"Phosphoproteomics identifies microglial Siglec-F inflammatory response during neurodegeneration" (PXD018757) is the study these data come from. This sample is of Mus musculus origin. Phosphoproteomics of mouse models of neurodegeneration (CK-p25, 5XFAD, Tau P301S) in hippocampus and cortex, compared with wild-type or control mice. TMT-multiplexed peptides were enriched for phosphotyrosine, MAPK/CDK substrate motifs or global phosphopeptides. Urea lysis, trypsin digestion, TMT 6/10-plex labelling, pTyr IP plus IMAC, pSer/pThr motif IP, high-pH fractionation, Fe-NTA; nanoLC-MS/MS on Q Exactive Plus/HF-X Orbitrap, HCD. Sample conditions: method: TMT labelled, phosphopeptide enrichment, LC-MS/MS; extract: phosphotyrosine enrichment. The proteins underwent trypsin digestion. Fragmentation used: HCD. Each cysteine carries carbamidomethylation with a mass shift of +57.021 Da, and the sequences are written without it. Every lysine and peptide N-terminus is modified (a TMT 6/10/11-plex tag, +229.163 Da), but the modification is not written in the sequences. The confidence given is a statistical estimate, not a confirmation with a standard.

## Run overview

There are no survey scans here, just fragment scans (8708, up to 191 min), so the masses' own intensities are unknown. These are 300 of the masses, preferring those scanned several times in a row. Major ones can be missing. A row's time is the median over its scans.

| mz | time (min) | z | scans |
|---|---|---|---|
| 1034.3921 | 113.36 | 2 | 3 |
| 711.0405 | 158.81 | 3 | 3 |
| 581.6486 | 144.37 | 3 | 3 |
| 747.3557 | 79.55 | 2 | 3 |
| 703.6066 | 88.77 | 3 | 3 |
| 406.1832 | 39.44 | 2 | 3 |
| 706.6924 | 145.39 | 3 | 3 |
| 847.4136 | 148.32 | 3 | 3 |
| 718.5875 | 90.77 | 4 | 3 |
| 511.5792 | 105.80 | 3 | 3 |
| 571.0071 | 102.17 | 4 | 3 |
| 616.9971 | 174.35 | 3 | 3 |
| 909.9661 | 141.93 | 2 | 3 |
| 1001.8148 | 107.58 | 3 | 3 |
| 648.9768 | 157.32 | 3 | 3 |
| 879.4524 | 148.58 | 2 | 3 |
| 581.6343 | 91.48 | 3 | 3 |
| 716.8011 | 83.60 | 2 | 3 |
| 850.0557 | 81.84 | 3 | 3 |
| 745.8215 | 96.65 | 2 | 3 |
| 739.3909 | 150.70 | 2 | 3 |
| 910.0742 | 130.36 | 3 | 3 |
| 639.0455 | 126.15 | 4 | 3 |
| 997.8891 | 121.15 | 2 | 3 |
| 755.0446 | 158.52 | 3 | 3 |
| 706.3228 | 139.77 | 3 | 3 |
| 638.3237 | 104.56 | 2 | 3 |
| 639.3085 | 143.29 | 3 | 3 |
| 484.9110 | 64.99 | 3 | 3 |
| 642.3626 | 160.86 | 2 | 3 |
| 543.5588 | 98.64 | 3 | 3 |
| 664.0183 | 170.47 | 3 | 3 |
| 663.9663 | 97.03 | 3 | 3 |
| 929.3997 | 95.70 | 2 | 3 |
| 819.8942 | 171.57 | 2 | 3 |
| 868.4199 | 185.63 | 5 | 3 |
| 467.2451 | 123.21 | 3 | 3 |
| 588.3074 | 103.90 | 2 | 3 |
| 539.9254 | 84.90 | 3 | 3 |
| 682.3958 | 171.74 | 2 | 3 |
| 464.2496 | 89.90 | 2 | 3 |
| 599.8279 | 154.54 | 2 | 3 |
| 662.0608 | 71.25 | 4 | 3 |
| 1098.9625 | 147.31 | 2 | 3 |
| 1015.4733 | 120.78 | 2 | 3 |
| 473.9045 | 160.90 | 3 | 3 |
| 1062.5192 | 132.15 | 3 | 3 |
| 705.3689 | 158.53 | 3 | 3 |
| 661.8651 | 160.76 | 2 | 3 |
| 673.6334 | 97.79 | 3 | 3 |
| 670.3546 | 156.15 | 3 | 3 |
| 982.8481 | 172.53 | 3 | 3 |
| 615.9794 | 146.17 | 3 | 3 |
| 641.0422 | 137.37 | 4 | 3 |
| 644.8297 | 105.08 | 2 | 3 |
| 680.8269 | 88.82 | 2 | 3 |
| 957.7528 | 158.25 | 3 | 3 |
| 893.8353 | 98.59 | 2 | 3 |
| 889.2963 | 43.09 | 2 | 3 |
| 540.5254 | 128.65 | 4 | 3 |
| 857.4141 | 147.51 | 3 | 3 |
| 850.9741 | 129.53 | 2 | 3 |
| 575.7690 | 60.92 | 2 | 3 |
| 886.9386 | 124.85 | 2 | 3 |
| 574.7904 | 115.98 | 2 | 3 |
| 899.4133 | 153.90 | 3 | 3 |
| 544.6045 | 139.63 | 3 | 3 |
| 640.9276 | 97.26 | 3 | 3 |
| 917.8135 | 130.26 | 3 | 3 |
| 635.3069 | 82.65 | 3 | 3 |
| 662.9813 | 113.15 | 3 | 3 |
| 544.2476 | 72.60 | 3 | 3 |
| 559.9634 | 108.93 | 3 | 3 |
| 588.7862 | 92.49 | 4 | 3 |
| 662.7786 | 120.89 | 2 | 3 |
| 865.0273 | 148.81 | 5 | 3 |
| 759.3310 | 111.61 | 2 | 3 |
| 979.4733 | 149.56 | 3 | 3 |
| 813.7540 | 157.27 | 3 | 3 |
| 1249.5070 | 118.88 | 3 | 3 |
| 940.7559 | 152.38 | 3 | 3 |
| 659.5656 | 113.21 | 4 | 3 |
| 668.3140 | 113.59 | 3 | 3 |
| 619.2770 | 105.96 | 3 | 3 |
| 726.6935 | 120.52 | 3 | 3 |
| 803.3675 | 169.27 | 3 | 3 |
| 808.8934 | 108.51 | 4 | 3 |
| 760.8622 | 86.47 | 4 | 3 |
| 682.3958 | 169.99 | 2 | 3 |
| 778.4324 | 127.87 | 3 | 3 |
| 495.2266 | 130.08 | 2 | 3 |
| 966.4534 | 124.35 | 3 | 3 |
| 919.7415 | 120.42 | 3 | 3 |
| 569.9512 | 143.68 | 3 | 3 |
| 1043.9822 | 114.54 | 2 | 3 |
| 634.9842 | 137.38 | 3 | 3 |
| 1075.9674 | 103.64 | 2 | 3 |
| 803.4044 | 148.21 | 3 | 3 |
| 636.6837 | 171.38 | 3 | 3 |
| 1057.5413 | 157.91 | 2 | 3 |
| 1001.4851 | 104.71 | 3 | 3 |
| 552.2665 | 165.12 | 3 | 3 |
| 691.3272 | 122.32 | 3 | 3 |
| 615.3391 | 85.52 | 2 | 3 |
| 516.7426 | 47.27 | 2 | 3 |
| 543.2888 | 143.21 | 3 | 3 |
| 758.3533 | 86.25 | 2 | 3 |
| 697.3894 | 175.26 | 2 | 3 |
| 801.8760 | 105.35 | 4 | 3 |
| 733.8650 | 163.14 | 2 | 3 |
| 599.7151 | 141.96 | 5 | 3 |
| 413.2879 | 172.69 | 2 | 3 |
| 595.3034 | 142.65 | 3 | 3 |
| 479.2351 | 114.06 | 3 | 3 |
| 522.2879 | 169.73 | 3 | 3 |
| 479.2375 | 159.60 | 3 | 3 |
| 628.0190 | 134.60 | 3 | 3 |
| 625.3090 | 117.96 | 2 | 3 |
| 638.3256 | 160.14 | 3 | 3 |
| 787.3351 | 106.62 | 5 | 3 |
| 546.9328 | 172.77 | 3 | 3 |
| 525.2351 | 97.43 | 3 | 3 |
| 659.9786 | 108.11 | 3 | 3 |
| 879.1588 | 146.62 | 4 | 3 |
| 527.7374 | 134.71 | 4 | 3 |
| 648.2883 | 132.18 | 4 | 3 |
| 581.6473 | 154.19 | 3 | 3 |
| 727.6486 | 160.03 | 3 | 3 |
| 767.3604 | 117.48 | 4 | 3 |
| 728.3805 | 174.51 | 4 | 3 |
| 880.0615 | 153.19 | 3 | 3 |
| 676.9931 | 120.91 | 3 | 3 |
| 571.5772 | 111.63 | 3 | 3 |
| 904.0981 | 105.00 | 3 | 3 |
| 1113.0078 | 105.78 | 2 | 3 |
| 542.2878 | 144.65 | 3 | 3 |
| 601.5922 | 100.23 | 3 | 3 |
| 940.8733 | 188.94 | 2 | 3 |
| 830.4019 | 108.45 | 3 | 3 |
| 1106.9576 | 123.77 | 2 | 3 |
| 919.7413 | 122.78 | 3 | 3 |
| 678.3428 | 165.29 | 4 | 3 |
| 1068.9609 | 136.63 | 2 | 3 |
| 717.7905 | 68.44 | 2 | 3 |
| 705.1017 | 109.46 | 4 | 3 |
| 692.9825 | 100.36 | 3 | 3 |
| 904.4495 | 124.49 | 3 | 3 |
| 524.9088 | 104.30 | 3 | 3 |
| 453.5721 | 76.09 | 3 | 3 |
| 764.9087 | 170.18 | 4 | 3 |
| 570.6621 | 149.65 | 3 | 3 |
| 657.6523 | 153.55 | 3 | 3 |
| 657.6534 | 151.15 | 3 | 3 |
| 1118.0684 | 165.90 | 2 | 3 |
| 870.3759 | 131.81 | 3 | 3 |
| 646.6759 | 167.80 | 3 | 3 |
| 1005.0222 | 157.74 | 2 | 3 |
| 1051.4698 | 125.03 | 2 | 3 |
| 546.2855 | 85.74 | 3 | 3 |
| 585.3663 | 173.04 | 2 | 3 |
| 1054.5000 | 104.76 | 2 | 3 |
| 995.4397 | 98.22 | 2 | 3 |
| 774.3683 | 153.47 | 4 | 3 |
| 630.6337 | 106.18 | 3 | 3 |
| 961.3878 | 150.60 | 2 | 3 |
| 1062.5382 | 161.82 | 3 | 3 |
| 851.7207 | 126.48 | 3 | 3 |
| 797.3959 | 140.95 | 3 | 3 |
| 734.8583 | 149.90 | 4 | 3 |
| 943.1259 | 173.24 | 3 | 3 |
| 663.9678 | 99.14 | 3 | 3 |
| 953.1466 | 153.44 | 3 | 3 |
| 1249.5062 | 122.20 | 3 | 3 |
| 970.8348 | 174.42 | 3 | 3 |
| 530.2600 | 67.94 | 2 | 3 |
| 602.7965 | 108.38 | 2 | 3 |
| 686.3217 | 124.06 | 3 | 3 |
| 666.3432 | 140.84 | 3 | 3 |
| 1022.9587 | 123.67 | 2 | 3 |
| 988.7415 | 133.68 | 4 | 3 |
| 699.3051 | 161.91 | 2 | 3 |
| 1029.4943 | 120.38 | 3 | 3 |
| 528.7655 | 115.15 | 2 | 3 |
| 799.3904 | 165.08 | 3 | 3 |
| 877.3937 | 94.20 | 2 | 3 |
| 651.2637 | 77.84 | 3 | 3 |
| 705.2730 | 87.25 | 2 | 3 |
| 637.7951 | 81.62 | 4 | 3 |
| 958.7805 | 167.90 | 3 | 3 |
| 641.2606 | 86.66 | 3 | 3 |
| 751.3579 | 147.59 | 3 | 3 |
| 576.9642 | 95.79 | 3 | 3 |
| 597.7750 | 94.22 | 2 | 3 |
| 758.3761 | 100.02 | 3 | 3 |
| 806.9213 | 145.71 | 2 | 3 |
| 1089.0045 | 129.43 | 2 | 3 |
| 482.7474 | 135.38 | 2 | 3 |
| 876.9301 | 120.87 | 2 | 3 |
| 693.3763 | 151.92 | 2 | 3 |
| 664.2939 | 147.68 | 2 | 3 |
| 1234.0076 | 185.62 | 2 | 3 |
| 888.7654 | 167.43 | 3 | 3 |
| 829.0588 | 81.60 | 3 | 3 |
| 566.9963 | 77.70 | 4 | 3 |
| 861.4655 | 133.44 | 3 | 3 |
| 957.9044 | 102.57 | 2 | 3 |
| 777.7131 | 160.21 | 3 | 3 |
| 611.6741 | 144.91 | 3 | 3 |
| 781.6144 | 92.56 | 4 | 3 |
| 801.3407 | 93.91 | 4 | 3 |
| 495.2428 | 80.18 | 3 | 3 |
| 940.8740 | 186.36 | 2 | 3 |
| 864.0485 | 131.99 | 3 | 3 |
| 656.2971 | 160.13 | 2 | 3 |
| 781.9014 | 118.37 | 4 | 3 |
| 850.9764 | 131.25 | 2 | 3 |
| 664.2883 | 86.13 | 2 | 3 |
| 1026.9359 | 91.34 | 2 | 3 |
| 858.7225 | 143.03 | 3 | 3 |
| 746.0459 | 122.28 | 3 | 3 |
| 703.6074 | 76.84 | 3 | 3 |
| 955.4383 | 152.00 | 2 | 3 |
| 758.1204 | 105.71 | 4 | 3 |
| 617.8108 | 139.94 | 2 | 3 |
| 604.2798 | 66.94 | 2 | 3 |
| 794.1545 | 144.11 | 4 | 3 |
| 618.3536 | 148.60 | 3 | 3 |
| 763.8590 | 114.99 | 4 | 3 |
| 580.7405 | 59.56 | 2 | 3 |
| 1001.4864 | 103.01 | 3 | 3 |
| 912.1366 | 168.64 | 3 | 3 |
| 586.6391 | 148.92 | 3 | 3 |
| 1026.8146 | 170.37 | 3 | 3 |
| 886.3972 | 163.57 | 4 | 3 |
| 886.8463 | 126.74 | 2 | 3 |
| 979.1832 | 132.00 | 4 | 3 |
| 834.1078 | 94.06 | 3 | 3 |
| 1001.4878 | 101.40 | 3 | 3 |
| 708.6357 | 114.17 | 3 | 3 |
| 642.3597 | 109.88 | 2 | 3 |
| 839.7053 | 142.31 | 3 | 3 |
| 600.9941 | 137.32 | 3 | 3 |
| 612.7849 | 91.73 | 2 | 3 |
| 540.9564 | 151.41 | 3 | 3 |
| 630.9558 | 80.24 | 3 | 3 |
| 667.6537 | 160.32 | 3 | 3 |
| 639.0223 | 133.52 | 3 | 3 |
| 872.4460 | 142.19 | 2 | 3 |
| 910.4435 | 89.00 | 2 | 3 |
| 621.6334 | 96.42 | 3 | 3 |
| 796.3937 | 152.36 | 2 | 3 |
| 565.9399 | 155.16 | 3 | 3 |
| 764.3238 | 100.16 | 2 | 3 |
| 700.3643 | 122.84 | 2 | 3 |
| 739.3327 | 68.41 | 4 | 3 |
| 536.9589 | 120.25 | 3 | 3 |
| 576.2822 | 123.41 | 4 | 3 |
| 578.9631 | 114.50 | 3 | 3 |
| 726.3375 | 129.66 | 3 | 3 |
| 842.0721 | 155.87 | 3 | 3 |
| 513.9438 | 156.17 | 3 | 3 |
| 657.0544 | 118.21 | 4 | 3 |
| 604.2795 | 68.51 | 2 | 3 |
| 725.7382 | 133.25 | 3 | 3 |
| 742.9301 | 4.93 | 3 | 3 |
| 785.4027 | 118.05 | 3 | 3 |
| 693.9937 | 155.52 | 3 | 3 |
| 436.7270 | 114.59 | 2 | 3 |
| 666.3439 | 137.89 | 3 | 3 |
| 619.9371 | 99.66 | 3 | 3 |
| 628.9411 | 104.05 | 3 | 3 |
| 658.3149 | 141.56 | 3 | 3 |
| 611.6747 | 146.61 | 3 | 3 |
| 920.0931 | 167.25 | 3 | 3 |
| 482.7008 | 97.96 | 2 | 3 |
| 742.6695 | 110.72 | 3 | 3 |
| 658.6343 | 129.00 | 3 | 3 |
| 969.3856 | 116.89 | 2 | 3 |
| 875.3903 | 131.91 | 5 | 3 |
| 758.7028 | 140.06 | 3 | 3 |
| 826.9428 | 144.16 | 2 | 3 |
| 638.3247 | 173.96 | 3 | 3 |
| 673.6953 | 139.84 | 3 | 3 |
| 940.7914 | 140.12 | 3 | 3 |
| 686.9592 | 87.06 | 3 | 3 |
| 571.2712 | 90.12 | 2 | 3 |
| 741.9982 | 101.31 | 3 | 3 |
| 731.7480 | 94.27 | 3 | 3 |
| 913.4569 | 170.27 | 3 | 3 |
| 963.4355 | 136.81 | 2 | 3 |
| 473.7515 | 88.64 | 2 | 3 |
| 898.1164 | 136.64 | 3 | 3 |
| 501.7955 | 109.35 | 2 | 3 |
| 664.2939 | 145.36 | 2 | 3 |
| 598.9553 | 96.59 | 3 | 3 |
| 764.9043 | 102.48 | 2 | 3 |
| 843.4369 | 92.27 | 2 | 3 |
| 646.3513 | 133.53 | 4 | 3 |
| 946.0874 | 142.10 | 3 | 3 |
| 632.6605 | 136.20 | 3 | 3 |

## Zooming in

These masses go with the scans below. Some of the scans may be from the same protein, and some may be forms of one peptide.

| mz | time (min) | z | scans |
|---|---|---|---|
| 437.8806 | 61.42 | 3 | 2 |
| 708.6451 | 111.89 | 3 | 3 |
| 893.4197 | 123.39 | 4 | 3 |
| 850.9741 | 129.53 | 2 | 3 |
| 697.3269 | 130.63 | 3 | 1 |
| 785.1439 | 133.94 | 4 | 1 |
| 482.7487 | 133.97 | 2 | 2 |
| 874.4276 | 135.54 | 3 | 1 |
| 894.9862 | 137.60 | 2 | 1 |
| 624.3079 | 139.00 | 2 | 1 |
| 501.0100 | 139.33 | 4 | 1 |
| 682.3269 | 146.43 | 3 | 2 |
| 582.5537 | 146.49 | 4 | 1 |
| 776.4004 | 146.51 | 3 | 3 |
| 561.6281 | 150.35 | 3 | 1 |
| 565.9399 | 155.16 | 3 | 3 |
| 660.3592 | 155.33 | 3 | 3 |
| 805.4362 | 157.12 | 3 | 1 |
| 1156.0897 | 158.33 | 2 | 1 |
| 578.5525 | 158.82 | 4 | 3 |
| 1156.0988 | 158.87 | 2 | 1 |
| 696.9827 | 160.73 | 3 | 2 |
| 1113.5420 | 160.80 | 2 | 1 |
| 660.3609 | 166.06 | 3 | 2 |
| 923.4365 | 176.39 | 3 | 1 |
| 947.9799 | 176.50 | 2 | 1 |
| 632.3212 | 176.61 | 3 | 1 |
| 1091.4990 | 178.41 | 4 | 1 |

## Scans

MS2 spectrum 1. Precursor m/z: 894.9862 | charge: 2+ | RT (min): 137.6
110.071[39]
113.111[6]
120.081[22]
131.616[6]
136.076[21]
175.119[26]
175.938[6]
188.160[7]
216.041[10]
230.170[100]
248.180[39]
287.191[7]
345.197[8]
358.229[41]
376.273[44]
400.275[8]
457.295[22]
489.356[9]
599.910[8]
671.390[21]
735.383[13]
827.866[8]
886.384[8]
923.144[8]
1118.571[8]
Annotated peaks:
376.273,y1 +K
489.356,y2 +I
1118.571,y7
358.229,b1 +Q
457.295,b2 +V
671.390,b4 +VD
136.076,imm(Y)
216.041,imm(Y(ph))
230.170,cleaved tag
Top candidate: QVVDSAY[Phospho]EVIK (95%)

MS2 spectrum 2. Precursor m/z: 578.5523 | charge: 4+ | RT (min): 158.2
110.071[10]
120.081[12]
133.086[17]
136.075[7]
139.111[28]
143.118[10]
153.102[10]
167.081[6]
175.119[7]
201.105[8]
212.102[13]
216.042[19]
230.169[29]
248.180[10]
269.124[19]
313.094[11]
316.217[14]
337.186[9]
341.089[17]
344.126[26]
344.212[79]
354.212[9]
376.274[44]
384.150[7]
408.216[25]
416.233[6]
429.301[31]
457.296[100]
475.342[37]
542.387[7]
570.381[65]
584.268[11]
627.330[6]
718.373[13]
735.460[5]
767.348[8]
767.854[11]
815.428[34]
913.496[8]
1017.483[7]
Annotated peaks:
376.274,y1 +K
475.342,y2 +V
718.373,y3 +Y[Phospho]
815.428,y4 +P
408.216,y4^2
1017.483,y6 +SD
344.212,b1 +N
457.296,b2 +L
570.381,b3 +I
913.496,b6 +PMD
316.217,a1
429.301,a2
542.387,a3
212.102,internal-PN
269.124,internal-PNG
313.094,internal-PY[Phospho]-28
341.089,internal-PY[Phospho]
344.126,internal-PMD
384.150,internal-DPNG
584.268,internal-PNGLSD
136.075,imm(Y)
216.042,imm(Y(ph))
230.169,cleaved tag
Top candidate: NLIPMDPNGLSDPY[Phospho]VK (99%)

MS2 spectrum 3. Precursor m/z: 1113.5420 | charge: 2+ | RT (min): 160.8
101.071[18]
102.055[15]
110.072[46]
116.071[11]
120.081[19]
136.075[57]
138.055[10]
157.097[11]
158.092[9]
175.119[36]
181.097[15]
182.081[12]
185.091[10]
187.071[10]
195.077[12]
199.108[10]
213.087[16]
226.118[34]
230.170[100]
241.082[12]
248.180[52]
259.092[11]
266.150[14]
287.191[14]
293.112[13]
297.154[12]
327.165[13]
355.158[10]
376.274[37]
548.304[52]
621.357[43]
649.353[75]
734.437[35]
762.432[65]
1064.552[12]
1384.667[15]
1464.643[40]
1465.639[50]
Annotated peaks:
175.119,y1 +R
1464.643,y12
287.191,b1 +G
548.304,b3 +FN
649.353,b4 +T
762.432,b5 +L
158.092,y1-17
621.357,a4
734.437,a5
1064.552,parent-98^2
102.055,imm(E)
120.081,imm(F)
136.075,imm(Y)
230.170,cleaved tag
1465.639,y12 isotope
Top candidate: GFNTLPSTEISMY[Phospho]TLSR (80%) or another sequence or form (20%)

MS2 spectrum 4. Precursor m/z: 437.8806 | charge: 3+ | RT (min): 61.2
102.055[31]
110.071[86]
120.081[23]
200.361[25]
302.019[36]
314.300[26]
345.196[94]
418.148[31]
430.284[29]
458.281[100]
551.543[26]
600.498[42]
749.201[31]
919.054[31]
Annotated peaks:
418.148,y2 +Y[Phospho]R
345.196,b1 +D
458.281,b2 +I
430.284,a2
102.055,imm(E)
110.071,imm(H)
Top candidate: DIVEAHY[Phospho]R (90%)

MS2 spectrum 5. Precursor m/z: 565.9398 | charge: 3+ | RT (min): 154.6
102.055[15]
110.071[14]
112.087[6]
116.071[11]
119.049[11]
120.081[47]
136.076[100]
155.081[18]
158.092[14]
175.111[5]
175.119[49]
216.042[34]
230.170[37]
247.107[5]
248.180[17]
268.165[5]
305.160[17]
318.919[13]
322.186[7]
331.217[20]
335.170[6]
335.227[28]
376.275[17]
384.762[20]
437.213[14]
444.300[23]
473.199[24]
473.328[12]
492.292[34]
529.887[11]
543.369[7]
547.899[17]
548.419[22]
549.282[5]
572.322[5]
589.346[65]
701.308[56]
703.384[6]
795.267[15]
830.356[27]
Annotated peaks:
175.119,y1 +R
322.186,y2 +F
492.292,y4 +GI
589.346,y5 +P
703.384,y6 +N
473.199,b1 +Y[Phospho]
701.308,b3 +LD
830.356,b4 +E
158.092,y1-17
305.160,y2-17
572.322,y5-17
155.081,internal-PG
268.165,internal-PGI
102.055,imm(E)
112.087,imm(R-17)
120.081,imm(F)
136.076,imm(Y)
216.042,imm(Y(ph))
230.170,cleaved tag
Top candidate: Y[Phospho]LDEYNPGIFR (99%)

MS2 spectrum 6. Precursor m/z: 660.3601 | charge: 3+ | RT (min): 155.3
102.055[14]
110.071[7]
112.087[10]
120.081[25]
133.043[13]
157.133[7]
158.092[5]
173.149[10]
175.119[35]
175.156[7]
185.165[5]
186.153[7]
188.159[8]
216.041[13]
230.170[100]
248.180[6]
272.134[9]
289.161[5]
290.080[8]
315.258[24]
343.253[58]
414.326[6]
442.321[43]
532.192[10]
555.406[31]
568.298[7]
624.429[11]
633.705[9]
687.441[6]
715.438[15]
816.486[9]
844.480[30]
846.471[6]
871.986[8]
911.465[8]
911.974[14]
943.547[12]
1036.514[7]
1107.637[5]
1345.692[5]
Annotated peaks:
175.119,y1 +R
289.161,y2 +N
532.192,y3 +Y[Phospho]
1036.514,y5 +FK
568.298,y6^2 +V
343.253,b1 +L
442.321,b2 +V
555.406,b3 +L
715.438,b4 +C
844.480,b5 +E
943.547,b6 +V
158.092,y1-17
272.134,y2-17
315.258,a1
414.326,a2
687.441,a4
816.486,a5
290.080,internal-CE
102.055,imm(E)
112.087,imm(R-17)
120.081,imm(F)
133.043,imm(C(cam))
216.041,imm(Y(ph))
230.170,cleaved tag
Top candidate: LVLCEVFKY[Phospho]NR (99%)

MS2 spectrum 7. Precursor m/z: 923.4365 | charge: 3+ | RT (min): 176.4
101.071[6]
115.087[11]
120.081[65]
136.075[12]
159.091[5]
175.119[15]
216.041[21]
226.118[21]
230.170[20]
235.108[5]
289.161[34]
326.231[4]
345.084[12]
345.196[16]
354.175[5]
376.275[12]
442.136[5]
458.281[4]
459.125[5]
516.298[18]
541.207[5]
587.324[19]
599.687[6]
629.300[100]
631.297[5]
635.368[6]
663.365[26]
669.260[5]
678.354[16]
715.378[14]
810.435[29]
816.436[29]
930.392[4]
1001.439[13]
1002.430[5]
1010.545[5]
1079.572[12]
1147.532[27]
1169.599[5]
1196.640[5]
Annotated peaks:
175.119,y1 +R
289.161,y2 +N
629.300,y5 +PQD
930.392,y7 +WD
1001.439,y8 +A
516.298,b3 +TGQ
663.365,b4 +F
810.435,b5 +F
1010.545,b7 +LS
1196.640,b9 +SV
1079.572,b8-18
635.368,a4
226.118,internal-PQ
345.084,internal-TY[Phospho]
459.125,internal-TY[Phospho]N
101.071,imm(Q)
120.081,imm(F)
136.075,imm(Y)
159.091,imm(W)
216.041,imm(Y(ph))
230.170,cleaved tag
Top candidate: TGQFFLSSVTY[Phospho]NLAWDPQDNR (95%)

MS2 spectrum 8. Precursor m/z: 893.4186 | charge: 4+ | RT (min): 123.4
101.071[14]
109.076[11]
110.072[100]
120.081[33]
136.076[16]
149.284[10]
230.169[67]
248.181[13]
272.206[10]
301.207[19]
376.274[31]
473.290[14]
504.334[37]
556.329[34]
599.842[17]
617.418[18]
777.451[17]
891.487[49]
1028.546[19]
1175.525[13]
Annotated peaks:
376.274,y1 +K
504.334,y2 +Q
617.418,y3 +I
777.451,y4 +C
891.487,y5 +N
1028.546,y6 +H
301.207,b1 +A
473.290,b3 +AT
556.329,b4-98
101.071,imm(Q)
110.072,imm(H)
120.081,imm(F)
136.076,imm(Y)
230.169,cleaved tag
Top candidate: AATT[Phospho]PTATY[Phospho]NSDRDNSFLQVHNCIQK (40%) or AATT[Phospho]PTATYNSDRDNS[Phospho]FLQVHNCIQK (10%) or AATT[Phospho]PTATYNS[Phospho]DRDNSFLQVHNCIQK (10%) or AATT[Phospho]PTAT[Phospho]YNSDRDNSFLQVHNCIQK (5%) or another sequence or form (35%)
Positional isomers that this scan does not fully resolve.

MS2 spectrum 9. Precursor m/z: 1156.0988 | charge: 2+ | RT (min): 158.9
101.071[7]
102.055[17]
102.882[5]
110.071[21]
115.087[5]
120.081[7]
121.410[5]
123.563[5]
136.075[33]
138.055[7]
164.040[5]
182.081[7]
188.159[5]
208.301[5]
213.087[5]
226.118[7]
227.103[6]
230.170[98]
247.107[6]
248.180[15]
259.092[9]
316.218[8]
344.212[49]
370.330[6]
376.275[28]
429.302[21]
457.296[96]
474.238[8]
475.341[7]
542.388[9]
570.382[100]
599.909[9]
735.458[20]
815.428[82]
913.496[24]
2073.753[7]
Same neutral mass as scan 2, at another charge. The peaks in common include scan 2's b1, b2, b3, b6, y1, y2 and y4.
Annotated peaks:
376.275,y1 +K
475.341,y2 +V
815.428,y4 +PY[Phospho]
344.212,b1 +N
457.296,b2 +L
570.382,b3 +I
913.496,b6 +PMD
316.218,a1
429.302,a2
542.388,a3
213.087,internal-DP
136.075,imm(Y)
230.170,cleaved tag
Top candidate: NLIPMDPNGLSDPY[Phospho]VK (80%) or NLIPMDPNGLS[Phospho]DPYVK (10%)
Positional isomers that this scan does not fully resolve.

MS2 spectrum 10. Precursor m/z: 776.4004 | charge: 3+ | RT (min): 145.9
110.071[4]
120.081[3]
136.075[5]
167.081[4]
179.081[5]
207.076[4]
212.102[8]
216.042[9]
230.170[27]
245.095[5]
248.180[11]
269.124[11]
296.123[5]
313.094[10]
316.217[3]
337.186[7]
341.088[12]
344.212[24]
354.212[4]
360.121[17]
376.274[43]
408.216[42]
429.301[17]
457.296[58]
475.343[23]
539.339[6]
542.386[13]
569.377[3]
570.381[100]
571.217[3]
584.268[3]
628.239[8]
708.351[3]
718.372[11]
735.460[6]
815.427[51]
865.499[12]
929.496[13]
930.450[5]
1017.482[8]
Relative to scan 2, the neutral mass is about 16.00 Da heavier. Recurring here: scan 2's b2, b3, y1, y2, y3, y4, y4^2 and y6. Moved by the same mass: that scan's b6 to 929.496.
Annotated peaks:
376.274,y1 +K
475.343,y2 +V
718.372,y3 +Y[Phospho]
815.427,y4 +P
408.216,y4^2
930.450,y5 +D
1017.482,y6 +S
344.212,b1 +N
457.296,b2 +L
570.381,b3 +I
929.496,b6 +PM[Oxidation]D
865.499,b6-64
316.217,a1
429.301,a2
542.386,a3
212.102,internal-PN
245.095,internal-PM[Oxidation]
269.124,internal-PNG
313.094,internal-PY[Phospho]-28
341.088,internal-PY[Phospho]
360.121,internal-PM[Oxidation]D
571.217,internal-PM[Oxidation]DPN
584.268,internal-PNGLSD
628.239,internal-PM[Oxidation]DPNG
136.075,imm(Y)
216.042,imm(Y(ph))
230.170,cleaved tag
Top candidate: NLIPM[Oxidation]DPNGLSDPY[Phospho]VK (99%)

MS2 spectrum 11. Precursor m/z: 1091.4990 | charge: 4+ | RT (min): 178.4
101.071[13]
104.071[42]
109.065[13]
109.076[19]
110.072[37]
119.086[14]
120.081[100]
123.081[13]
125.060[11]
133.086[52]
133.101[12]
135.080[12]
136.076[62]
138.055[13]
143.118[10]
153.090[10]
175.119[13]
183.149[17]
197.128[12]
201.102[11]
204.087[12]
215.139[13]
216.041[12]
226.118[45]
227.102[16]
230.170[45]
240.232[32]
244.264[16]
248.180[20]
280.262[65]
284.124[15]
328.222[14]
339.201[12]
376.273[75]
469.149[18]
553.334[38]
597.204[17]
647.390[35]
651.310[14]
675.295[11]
Annotated peaks: nothing assigned
Top candidate: no reliable match

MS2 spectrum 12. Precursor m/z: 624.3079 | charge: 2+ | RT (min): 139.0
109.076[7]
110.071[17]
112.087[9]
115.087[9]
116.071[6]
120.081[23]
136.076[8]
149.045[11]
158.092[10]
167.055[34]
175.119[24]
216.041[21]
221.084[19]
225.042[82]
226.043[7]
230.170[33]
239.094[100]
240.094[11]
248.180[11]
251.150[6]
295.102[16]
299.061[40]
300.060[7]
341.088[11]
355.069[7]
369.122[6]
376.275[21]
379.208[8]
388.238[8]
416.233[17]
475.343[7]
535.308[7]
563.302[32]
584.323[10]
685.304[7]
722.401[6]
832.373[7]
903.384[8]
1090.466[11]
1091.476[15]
Annotated peaks:
175.119,y1 +R
685.304,y5
832.373,y6 +F
416.233,b2 +GE
563.302,b3 +F
903.384,b5 +PY[Phospho]
158.092,y1-17
388.238,a2
535.308,a3
112.087,imm(R-17)
120.081,imm(F)
136.076,imm(Y)
216.041,imm(Y(ph))
230.170,cleaved tag
Top candidate: GEFPY[Phospho]LGR (99%)

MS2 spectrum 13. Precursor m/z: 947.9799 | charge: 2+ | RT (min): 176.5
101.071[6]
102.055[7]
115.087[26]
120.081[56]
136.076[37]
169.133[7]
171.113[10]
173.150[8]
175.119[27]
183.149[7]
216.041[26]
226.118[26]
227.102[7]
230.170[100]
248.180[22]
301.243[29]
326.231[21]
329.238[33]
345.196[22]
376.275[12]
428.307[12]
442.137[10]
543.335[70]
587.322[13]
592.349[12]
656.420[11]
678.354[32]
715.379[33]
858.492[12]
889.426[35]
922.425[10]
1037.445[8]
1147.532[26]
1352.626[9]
Annotated peaks:
592.349,y3 +SKE
1037.445,y6 +Y[Phospho]MA
1352.626,y9 +LMA
329.238,b1 +V
428.307,b2 +V
543.335,b3 +D
656.420,b4 +L
858.492,b6 +MA
301.243,a1
102.055,imm(E)
136.076,imm(Y)
216.041,imm(Y(ph))
230.170,cleaved tag
Top candidate: VVDLMAY[Phospho]MASKE (99%)

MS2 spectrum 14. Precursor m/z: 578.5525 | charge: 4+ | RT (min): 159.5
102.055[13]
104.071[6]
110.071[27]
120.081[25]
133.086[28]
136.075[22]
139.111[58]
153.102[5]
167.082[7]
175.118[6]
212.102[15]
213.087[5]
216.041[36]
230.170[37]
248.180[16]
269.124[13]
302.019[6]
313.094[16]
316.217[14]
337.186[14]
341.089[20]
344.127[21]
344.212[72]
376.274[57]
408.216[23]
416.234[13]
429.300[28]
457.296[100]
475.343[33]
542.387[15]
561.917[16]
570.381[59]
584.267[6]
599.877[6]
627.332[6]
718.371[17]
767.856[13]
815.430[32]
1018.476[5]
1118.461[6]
Same precursor as scan 2. Shared peaks include that scan's b1, b2, b3, y1, y2, y3, y4 and y4^2.
Annotated peaks:
376.274,y1 +K
475.343,y2 +V
718.371,y3 +Y[Phospho]
815.430,y4 +P
408.216,y4^2
344.212,b1 +N
457.296,b2 +L
570.381,b3 +I
316.217,a1
429.300,a2
542.387,a3
212.102,internal-PN
213.087,internal-DP
269.124,internal-PNG
313.094,internal-PY[Phospho]-28
341.089,internal-PY[Phospho]
344.127,internal-PMD
584.267,internal-PNGLSD
136.075,imm(Y)
216.041,imm(Y(ph))
230.170,cleaved tag
Top candidate: NLIPMDPNGLSDPY[Phospho]VK (90%)

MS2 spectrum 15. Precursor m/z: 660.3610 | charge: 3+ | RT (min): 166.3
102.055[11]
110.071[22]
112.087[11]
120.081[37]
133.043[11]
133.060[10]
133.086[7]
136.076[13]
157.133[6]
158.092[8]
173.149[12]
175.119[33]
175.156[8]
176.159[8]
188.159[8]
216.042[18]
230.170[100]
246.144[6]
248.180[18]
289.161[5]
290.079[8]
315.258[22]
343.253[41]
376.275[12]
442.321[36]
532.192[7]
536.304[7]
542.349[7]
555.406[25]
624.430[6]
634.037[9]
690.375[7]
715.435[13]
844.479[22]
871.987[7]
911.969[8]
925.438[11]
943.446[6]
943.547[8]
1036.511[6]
Same precursor as scan 6, but 11 min later. The peaks in common include that scan's b3, b4, b5, b6, y1, y2, y3 and y5.
Annotated peaks:
175.119,y1 +R
289.161,y2 +N
532.192,y3 +Y[Phospho]
1036.511,y5 +FK
343.253,b1 +L
442.321,b2 +V
555.406,b3 +L
715.435,b4 +C
844.479,b5 +E
943.547,b6 +V
158.092,y1-17
315.258,a1
290.079,internal-CE
102.055,imm(E)
112.087,imm(R-17)
120.081,imm(F)
133.043,imm(C(cam))
136.076,imm(Y)
216.042,imm(Y(ph))
230.170,cleaved tag
Top candidate: LVLCEVFKY[Phospho]NR (99%)

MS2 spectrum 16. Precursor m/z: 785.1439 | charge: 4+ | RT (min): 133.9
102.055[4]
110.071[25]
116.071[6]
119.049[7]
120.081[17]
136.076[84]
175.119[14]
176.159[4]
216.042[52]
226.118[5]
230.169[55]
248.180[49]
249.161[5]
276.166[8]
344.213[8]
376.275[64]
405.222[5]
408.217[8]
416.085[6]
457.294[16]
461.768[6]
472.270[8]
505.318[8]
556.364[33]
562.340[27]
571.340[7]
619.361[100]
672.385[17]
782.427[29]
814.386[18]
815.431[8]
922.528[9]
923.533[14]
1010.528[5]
Annotated peaks:
376.275,y1 +K
505.318,y2 +E
619.361,y3 +N
782.427,y4 +Y
1010.528,y6 +DI
344.213,b1 +N
571.340,b3 +NL
472.270,internal-MIRA
102.055,imm(E)
136.076,imm(Y)
230.169,cleaved tag
Top candidate: NNLQS[Phospho]LDMIRACTMLGDIYNEK (80%) or NNLQSLDMIRACT[Phospho]MLGDIYNEK (5%) or another sequence or form (15%)
Positional isomers that this scan does not fully resolve.

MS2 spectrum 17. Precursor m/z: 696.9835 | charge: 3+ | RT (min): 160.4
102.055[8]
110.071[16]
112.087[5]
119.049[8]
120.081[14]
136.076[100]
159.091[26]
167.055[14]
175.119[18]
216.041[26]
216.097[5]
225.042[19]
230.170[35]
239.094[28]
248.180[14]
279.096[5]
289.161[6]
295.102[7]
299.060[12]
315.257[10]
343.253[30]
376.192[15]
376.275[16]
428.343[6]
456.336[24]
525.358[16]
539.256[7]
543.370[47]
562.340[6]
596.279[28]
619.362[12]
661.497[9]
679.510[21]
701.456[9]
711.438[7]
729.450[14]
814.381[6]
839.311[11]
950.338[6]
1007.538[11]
Annotated peaks:
175.119,y1 +R
289.161,y2 +N
376.192,y3 +S
539.256,y4 +Y
596.279,y5 +G
839.311,y6 +Y[Phospho]
343.253,b1 +L
456.336,b2 +I
543.370,b3 +S
729.450,b4 +W
1007.538,b6 +YD
950.338,y7-18
525.358,b3-18
711.438,b4-18
315.257,a1
428.343,a2
701.456,a4
279.096,internal-YD
102.055,imm(E)
112.087,imm(R-17)
136.076,imm(Y)
159.091,imm(W)
216.041,imm(Y(ph))
230.170,cleaved tag
Top candidate: LISWYDNEY[Phospho]GYSNR (99%)

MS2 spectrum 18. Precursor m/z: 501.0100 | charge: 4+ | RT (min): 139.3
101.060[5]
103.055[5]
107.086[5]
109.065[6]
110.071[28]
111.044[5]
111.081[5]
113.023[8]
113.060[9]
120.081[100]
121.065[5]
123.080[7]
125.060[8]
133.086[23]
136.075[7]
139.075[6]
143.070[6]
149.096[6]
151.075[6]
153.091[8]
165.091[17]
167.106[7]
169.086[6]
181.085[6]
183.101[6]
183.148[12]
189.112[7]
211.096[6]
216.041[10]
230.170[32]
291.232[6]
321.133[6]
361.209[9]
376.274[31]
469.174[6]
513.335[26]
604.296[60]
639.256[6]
Annotated peaks:
376.274,y1 +K
513.335,y2 +H
361.209,b1 +M
604.296,b3 +QD
639.256,internal-PIY[Phospho]AN
110.071,imm(H)
120.081,imm(F)
136.075,imm(Y)
216.041,imm(Y(ph))
230.170,cleaved tag
Top candidate: MQDFPIY[Phospho]ANVHK (90%)

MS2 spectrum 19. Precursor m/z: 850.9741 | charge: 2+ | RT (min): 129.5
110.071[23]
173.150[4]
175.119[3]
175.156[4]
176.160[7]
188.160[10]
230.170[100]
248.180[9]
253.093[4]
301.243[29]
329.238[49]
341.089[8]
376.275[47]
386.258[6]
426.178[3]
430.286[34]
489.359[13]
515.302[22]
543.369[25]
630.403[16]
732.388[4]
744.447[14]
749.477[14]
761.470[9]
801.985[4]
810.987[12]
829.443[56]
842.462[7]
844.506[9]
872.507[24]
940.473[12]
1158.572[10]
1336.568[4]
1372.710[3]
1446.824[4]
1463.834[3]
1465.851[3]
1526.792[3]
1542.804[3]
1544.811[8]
Annotated peaks:
376.275,y1 +K
489.359,y2 +I
732.388,y3 +Y[Phospho]
829.443,y4 +P
1158.572,y7 +SNQ
1372.710,y9 +TL
329.238,b1 +V
430.286,b2 +T
543.369,b3 +L
630.403,b4 +S
744.447,b5 +N
872.507,b6 +Q
940.473,y5-17
301.243,a1
844.506,a6
801.985,parent-98^2
842.462,parent-17^2
341.089,internal-PY[Phospho]
230.170,cleaved tag
Top candidate: VTLSNQPY[Phospho]IK (99%)

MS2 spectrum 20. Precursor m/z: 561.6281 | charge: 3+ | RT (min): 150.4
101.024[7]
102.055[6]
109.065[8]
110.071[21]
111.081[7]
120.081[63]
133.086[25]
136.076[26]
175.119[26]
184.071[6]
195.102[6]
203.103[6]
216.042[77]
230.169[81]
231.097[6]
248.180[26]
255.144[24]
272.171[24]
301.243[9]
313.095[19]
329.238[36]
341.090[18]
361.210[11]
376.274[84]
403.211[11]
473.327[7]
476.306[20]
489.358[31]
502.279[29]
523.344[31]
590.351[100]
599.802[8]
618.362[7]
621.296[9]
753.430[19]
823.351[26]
Annotated peaks:
376.274,y1 +K
523.344,y2 +F
753.430,y4 +TE
329.238,b1 +V
476.306,b2 +F
590.351,b3 +N
301.243,a1
203.103,internal-TE-28
231.097,internal-TE
313.095,internal-PY[Phospho]-28
341.090,internal-PY[Phospho]
102.055,imm(E)
120.081,imm(F)
136.076,imm(Y)
216.042,imm(Y(ph))
230.169,cleaved tag
Top candidate: VFNPY[Phospho]TEFK (85%) or another sequence or form (15%)

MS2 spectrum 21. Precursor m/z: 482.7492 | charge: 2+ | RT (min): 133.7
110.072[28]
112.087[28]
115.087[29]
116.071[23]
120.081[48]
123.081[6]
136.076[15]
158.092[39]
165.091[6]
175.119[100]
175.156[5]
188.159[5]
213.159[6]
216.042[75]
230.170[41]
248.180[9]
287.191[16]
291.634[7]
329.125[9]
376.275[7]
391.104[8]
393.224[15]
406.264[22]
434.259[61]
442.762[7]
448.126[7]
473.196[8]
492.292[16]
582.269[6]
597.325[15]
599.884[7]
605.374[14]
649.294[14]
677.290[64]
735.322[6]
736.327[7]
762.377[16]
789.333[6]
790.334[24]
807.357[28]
Annotated peaks: nothing assigned
Top candidate: none found

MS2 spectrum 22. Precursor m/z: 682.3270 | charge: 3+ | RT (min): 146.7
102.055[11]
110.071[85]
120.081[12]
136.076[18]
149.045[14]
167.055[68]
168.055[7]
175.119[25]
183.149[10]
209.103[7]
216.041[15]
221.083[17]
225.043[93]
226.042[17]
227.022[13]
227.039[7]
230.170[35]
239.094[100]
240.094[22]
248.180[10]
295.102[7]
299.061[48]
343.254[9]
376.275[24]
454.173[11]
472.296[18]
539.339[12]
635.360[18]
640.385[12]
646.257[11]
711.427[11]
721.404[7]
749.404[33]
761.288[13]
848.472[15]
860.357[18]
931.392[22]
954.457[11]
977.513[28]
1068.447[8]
Annotated peaks:
175.119,y1 +R
646.257,y4 +Y[Phospho]VE
761.288,y5 +D
860.357,y6 +V
931.392,y7 +A
1068.447,y8 +H
343.254,b1 +I
472.296,b2 +E
635.360,b3 +Y
749.404,b4 +N
848.472,b5 +V
977.513,b6 +E
721.404,a4
102.055,imm(E)
110.071,imm(H)
136.076,imm(Y)
216.041,imm(Y(ph))
230.170,cleaved tag
Top candidate: IEYNVEHAVDY[Phospho]VER (99%)

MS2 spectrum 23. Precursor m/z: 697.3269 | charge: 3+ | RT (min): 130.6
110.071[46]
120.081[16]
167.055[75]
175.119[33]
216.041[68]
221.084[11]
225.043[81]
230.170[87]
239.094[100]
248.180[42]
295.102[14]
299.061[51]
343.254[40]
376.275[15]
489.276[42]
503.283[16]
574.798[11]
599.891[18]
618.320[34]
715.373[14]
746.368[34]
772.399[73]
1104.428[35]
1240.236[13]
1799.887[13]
Annotated peaks:
175.119,y1 +R
489.276,y5
618.320,y6 +E
715.373,y7 +P
772.399,y8 +G
343.254,b1 +L
503.283,b2 +C
746.368,b4 +QD
1104.428,b6 +Y[Phospho]D
216.041,imm(Y(ph))
230.170,cleaved tag
Top candidate: LCQDY[Phospho]DTIGPEGGSLR (99%)

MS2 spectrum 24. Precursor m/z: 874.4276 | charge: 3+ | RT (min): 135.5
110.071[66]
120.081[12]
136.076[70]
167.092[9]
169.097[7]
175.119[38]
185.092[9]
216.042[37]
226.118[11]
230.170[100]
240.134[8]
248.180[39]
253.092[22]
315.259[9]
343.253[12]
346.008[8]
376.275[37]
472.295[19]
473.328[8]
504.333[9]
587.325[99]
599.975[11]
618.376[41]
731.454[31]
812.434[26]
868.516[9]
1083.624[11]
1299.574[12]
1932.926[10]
Annotated peaks:
376.275,y1 +K
504.333,y2 +Q
618.376,y3 +N
731.454,y4 +L
868.516,y5 +H
343.253,b1 +I
472.295,b2 +E
587.325,b3 +D
812.434,b5 +PQ
315.259,a1
226.118,internal-PQ
253.092,internal-DH
110.071,imm(H)
136.076,imm(Y)
216.042,imm(Y(ph))
230.170,cleaved tag
Top candidate: IEDPQYGTYY[Phospho]VDHLNQK (40%) or IEDPQY[Phospho]GTYYVDHLNQK (30%) or IEDPQYGTY[Phospho]YVDHLNQK (20%)
Positional isomers that this scan does not fully resolve.

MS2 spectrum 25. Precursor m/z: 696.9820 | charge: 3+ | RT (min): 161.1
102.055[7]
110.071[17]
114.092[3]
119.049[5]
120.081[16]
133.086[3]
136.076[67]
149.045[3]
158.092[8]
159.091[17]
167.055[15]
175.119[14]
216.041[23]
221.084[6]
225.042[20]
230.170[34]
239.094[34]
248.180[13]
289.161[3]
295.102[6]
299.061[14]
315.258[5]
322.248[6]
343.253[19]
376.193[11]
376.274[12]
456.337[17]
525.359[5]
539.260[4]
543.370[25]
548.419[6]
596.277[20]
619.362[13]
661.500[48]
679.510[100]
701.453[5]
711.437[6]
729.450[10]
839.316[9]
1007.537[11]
Same precursor as scan 17. The peaks in common include scan 17's b3, b4, b6, y1, y2, y3, y4 and y5.
Annotated peaks:
175.119,y1 +R
289.161,y2 +N
376.193,y3 +S
539.260,y4 +Y
596.277,y5 +G
343.253,b1 +L
456.337,b2 +I
543.370,b3 +S
729.450,b4 +W
1007.537,b6 +YD
158.092,y1-17
525.359,b3-18
711.437,b4-18
315.258,a1
701.453,a4
102.055,imm(E)
136.076,imm(Y)
159.091,imm(W)
216.041,imm(Y(ph))
230.170,cleaved tag
Top candidate: LISWYDNEY[Phospho]GYSNR (98%)

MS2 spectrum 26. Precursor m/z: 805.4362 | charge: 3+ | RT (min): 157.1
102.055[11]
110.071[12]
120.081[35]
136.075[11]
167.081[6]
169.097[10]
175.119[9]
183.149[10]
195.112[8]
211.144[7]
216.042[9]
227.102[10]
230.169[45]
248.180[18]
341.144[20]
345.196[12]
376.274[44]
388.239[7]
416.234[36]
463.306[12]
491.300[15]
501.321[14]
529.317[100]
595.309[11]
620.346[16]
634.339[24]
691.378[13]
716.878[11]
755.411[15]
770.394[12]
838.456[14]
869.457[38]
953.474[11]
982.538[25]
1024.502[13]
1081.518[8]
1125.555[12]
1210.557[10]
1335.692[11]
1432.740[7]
Annotated peaks:
376.274,y1 +K
491.300,y2 +D
620.346,y3 +E
691.378,y4 +A
838.456,y5 +F
953.474,y6 +D
1024.502,y7 +A
1125.555,y8 +T
1335.692,y10 +PL
1432.740,y11 +P
716.878,y11^2
345.196,b1 +D
416.234,b2 +A
529.317,b3 +I
755.411,b5 +PE
869.457,b6 +N
982.538,b7 +L
388.239,a2
501.321,a3
183.149,internal-IP-28
195.112,internal-PP
211.144,internal-IP
227.102,internal-PE
341.144,internal-PEN
595.309,internal-PPLTAD
102.055,imm(E)
120.081,imm(F)
230.169,cleaved tag
Top candidate: DAIPENLPPLTADFAEDK (99%)

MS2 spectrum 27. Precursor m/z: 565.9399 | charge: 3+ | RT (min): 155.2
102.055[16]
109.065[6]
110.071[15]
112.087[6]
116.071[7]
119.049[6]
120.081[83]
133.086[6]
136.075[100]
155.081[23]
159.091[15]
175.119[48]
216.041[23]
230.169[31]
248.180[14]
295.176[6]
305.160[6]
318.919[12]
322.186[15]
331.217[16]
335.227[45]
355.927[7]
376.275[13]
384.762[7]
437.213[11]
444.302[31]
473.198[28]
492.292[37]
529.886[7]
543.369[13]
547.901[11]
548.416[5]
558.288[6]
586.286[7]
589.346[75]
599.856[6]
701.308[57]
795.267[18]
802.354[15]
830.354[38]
The same precursor as scan 5. The peaks in common include scan 5's b1, b3, b4, y1, y2, y4 and y5.
Annotated peaks:
175.119,y1 +R
322.186,y2 +F
492.292,y4 +GI
589.346,y5 +P
295.176,y5^2
473.198,b1 +Y[Phospho]
586.286,b2 +L
701.308,b3 +D
830.354,b4 +E
305.160,y2-17
558.288,a2
802.354,a4
155.081,internal-PG
102.055,imm(E)
112.087,imm(R-17)
120.081,imm(F)
136.075,imm(Y)
216.041,imm(Y(ph))
230.169,cleaved tag
Top candidate: Y[Phospho]LDEYNPGIFR (99%)

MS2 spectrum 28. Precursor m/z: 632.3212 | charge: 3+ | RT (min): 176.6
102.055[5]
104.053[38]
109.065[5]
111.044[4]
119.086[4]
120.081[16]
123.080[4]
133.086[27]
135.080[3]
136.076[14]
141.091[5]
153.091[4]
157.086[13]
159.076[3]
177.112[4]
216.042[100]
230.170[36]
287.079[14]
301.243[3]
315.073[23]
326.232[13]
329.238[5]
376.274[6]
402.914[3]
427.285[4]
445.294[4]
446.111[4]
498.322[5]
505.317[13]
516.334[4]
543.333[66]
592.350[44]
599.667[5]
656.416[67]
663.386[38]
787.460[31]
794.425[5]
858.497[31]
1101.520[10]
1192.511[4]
The same neutral mass as scan 13, at another charge and at about the same time. Shared peaks include scan 13's b1, b3, b4, b6 and y3.
Annotated peaks:
505.317,y2 +KE
592.350,y3 +S
663.386,y4 +A
794.425,y5 +M
329.238,b1 +V
543.333,b3 +VD
656.416,b4 +L
787.460,b5 +M
858.497,b6 +A
1101.520,b7 +Y[Phospho]
301.243,a1
159.076,internal-AS
287.079,internal-AY[Phospho]-28
315.073,internal-AY[Phospho]
427.285,internal-SK-18
445.294,internal-SK
446.111,internal-MAY[Phospho]
498.322,internal-ASK-18
516.334,internal-ASK
102.055,imm(E)
104.053,imm(M)
136.076,imm(Y)
216.042,imm(Y(ph))
230.170,cleaved tag
Top candidate: VVDLMAY[Phospho]MASKE (99%)

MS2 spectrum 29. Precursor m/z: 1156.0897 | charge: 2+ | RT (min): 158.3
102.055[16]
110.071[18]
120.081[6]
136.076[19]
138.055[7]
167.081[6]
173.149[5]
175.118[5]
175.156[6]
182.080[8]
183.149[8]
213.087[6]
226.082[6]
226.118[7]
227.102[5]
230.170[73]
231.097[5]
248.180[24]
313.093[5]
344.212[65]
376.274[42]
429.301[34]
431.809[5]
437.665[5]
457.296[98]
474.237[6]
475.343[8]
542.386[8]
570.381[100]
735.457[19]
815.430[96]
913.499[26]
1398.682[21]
The same neutral mass as scan 2, at another charge and at about the same time. The peaks in common include scan 2's b1, b2, b3, b6, y1, y2 and y4.
Annotated peaks:
376.274,y1 +K
475.343,y2 +V
815.430,y4 +PY[Phospho]
1398.682,y10
344.212,b1 +N
457.296,b2 +L
570.381,b3 +I
913.499,b6 +PMD
429.301,a2
542.386,a3
213.087,internal-DP
136.076,imm(Y)
230.170,cleaved tag
Top candidate: NLIPMDPNGLSDPY[Phospho]VK (80%) or NLIPMDPNGLS[Phospho]DPYVK (10%)
Positional isomers that this scan does not fully resolve.

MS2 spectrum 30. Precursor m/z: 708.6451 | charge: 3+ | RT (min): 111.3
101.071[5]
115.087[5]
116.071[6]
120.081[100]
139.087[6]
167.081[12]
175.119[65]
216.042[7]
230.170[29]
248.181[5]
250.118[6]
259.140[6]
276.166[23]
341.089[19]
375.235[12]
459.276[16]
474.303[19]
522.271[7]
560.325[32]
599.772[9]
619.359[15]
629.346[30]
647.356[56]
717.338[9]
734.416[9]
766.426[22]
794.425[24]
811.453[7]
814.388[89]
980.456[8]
Annotated peaks: nothing assigned
Top candidate: no peptide assigned

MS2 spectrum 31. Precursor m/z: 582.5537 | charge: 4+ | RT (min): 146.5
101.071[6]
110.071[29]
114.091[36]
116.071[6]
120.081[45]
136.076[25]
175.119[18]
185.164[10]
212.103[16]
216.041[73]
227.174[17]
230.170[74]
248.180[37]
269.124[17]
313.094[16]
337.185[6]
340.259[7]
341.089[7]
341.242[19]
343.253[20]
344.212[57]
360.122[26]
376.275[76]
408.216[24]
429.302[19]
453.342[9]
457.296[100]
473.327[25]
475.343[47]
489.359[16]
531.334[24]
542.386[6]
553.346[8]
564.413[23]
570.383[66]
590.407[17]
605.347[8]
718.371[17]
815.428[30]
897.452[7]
Same neutral mass as scan 10, in a different charge state. Recurring here: that scan's b1, b2, b3, y1, y2, y3, y4 and y4^2.
Annotated peaks:
376.275,y1 +K
475.343,y2 +V
718.371,y3 +Y[Phospho]
815.428,y4 +P
408.216,y4^2
344.212,b1 +N
457.296,b2 +L
570.383,b3 +I
429.302,a2
542.386,a3
212.103,internal-PN
227.174,internal-LI
269.124,internal-PNG
313.094,internal-PY[Phospho]-28
341.089,internal-PY[Phospho]
360.122,internal-PM[Oxidation]D
136.076,imm(Y)
216.041,imm(Y(ph))
230.170,cleaved tag
Top candidate: NLIPM[Oxidation]DPNGLSDPY[Phospho]VK (90%)

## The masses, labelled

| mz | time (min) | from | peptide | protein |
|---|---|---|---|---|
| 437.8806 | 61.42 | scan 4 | DIVEAHY[Phospho]R | Glul |
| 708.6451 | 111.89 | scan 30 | unknown | - |
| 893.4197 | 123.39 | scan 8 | AATT[Phospho]PTATY[Phospho]NSDRDNSFLQVHNCIQK (only a guess) | Cacng2, if the peptide is right |
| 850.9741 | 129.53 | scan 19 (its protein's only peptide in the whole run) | VTLSNQPY[Phospho]IK | Thy1 (rests on one peptide) |
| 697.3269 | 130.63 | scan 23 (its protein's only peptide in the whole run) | LCQDY[Phospho]DTIGPEGGSLR | Ank1 (rests on one peptide) |
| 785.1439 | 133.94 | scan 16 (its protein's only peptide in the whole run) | NNLQS[Phospho]LDMIRACTMLGDIYNEK (site uncertain) | Ttc29 (rests on one peptide) |
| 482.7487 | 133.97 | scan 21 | unknown | - |
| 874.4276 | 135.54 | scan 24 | IEDPQYGTYY[Phospho]VDHLNQK (site uncertain) | Magi3 |
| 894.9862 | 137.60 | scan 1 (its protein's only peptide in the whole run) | QVVDSAY[Phospho]EVIK | Ldha (rests on one peptide) |
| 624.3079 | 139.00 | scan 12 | GEFPY[Phospho]LGR | Magi3 |
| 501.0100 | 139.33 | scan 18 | MQDFPIY[Phospho]ANVHK | Arap2 |
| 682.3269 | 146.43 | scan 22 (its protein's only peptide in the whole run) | IEYNVEHAVDY[Phospho]VER | Stx1a (rests on one peptide) |
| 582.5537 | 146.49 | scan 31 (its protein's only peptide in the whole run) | NLIPM[Oxidation]DPNGLSDPY[Phospho]VK | Prkcg (or a close relative) (rests on one peptide) |
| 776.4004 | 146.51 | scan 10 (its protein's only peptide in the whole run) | NLIPM[Oxidation]DPNGLSDPY[Phospho]VK | Prkcg (or a close relative) (rests on one peptide) |
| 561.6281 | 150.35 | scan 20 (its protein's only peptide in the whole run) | VFNPY[Phospho]TEFK | Efhd2 (rests on one peptide) |
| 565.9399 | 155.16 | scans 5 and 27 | Y[Phospho]LDEYNPGIFR | Dmxl2 |
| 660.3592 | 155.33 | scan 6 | LVLCEVFKY[Phospho]NR | Glul |
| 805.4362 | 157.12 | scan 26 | DAIPENLPPLTADFAEDK | ALB of Bos taurus, a contaminant |
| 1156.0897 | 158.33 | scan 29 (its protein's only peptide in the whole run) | NLIPMDPNGLSDPY[Phospho]VK (site uncertain) | Prkcg (or a close relative) (rests on one peptide) |
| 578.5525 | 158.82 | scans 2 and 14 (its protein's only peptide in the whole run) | NLIPMDPNGLSDPY[Phospho]VK | Prkcg (or a close relative) (rests on one peptide) |
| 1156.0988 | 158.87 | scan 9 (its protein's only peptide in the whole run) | NLIPMDPNGLSDPY[Phospho]VK (site uncertain) | Prkcg (or a close relative) (rests on one peptide) |
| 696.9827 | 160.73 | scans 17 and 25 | LISWYDNEY[Phospho]GYSNR | Gapdh |
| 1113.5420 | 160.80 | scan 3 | GFNTLPSTEISMY[Phospho]TLSR (uncertain) | Cacng2, if the peptide is right |
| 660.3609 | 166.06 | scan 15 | LVLCEVFKY[Phospho]NR | Glul |
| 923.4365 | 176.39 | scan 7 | TGQFFLSSVTY[Phospho]NLAWDPQDNR | Dmxl2 |
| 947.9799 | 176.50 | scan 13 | VVDLMAY[Phospho]MASKE | Gapdh |
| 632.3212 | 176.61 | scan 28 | VVDLMAY[Phospho]MASKE | Gapdh |
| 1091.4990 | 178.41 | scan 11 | unknown | - |

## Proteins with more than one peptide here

- Scans 4, 6 and 15: 2 peptides of Glutamine synthetase (Glul, P15105). These scans cover residues 96-106 and 174-181 of its 373 residues.
- Scans 5, 7 and 27: 2 peptides of DmX-like protein 2 (Dmxl2, Q8BPN8). These scans cover residues 104-124 and 526-536 of its 3032 residues.
- Scans 12 and 24: 2 peptides of Membrane-associated guanylate kinase, WW and PDZ domain-containing protein 3 (Magi3, Q9EQJ9). These scans cover residues 40-47 and 351-367 of its 1476 residues.
- Scans 13, 17, 25 and 28: 2 peptides of Glyceraldehyde-3-phosphate dehydrogenase (Gapdh, P16858). These scans cover residues 308-333 of its 333 residues.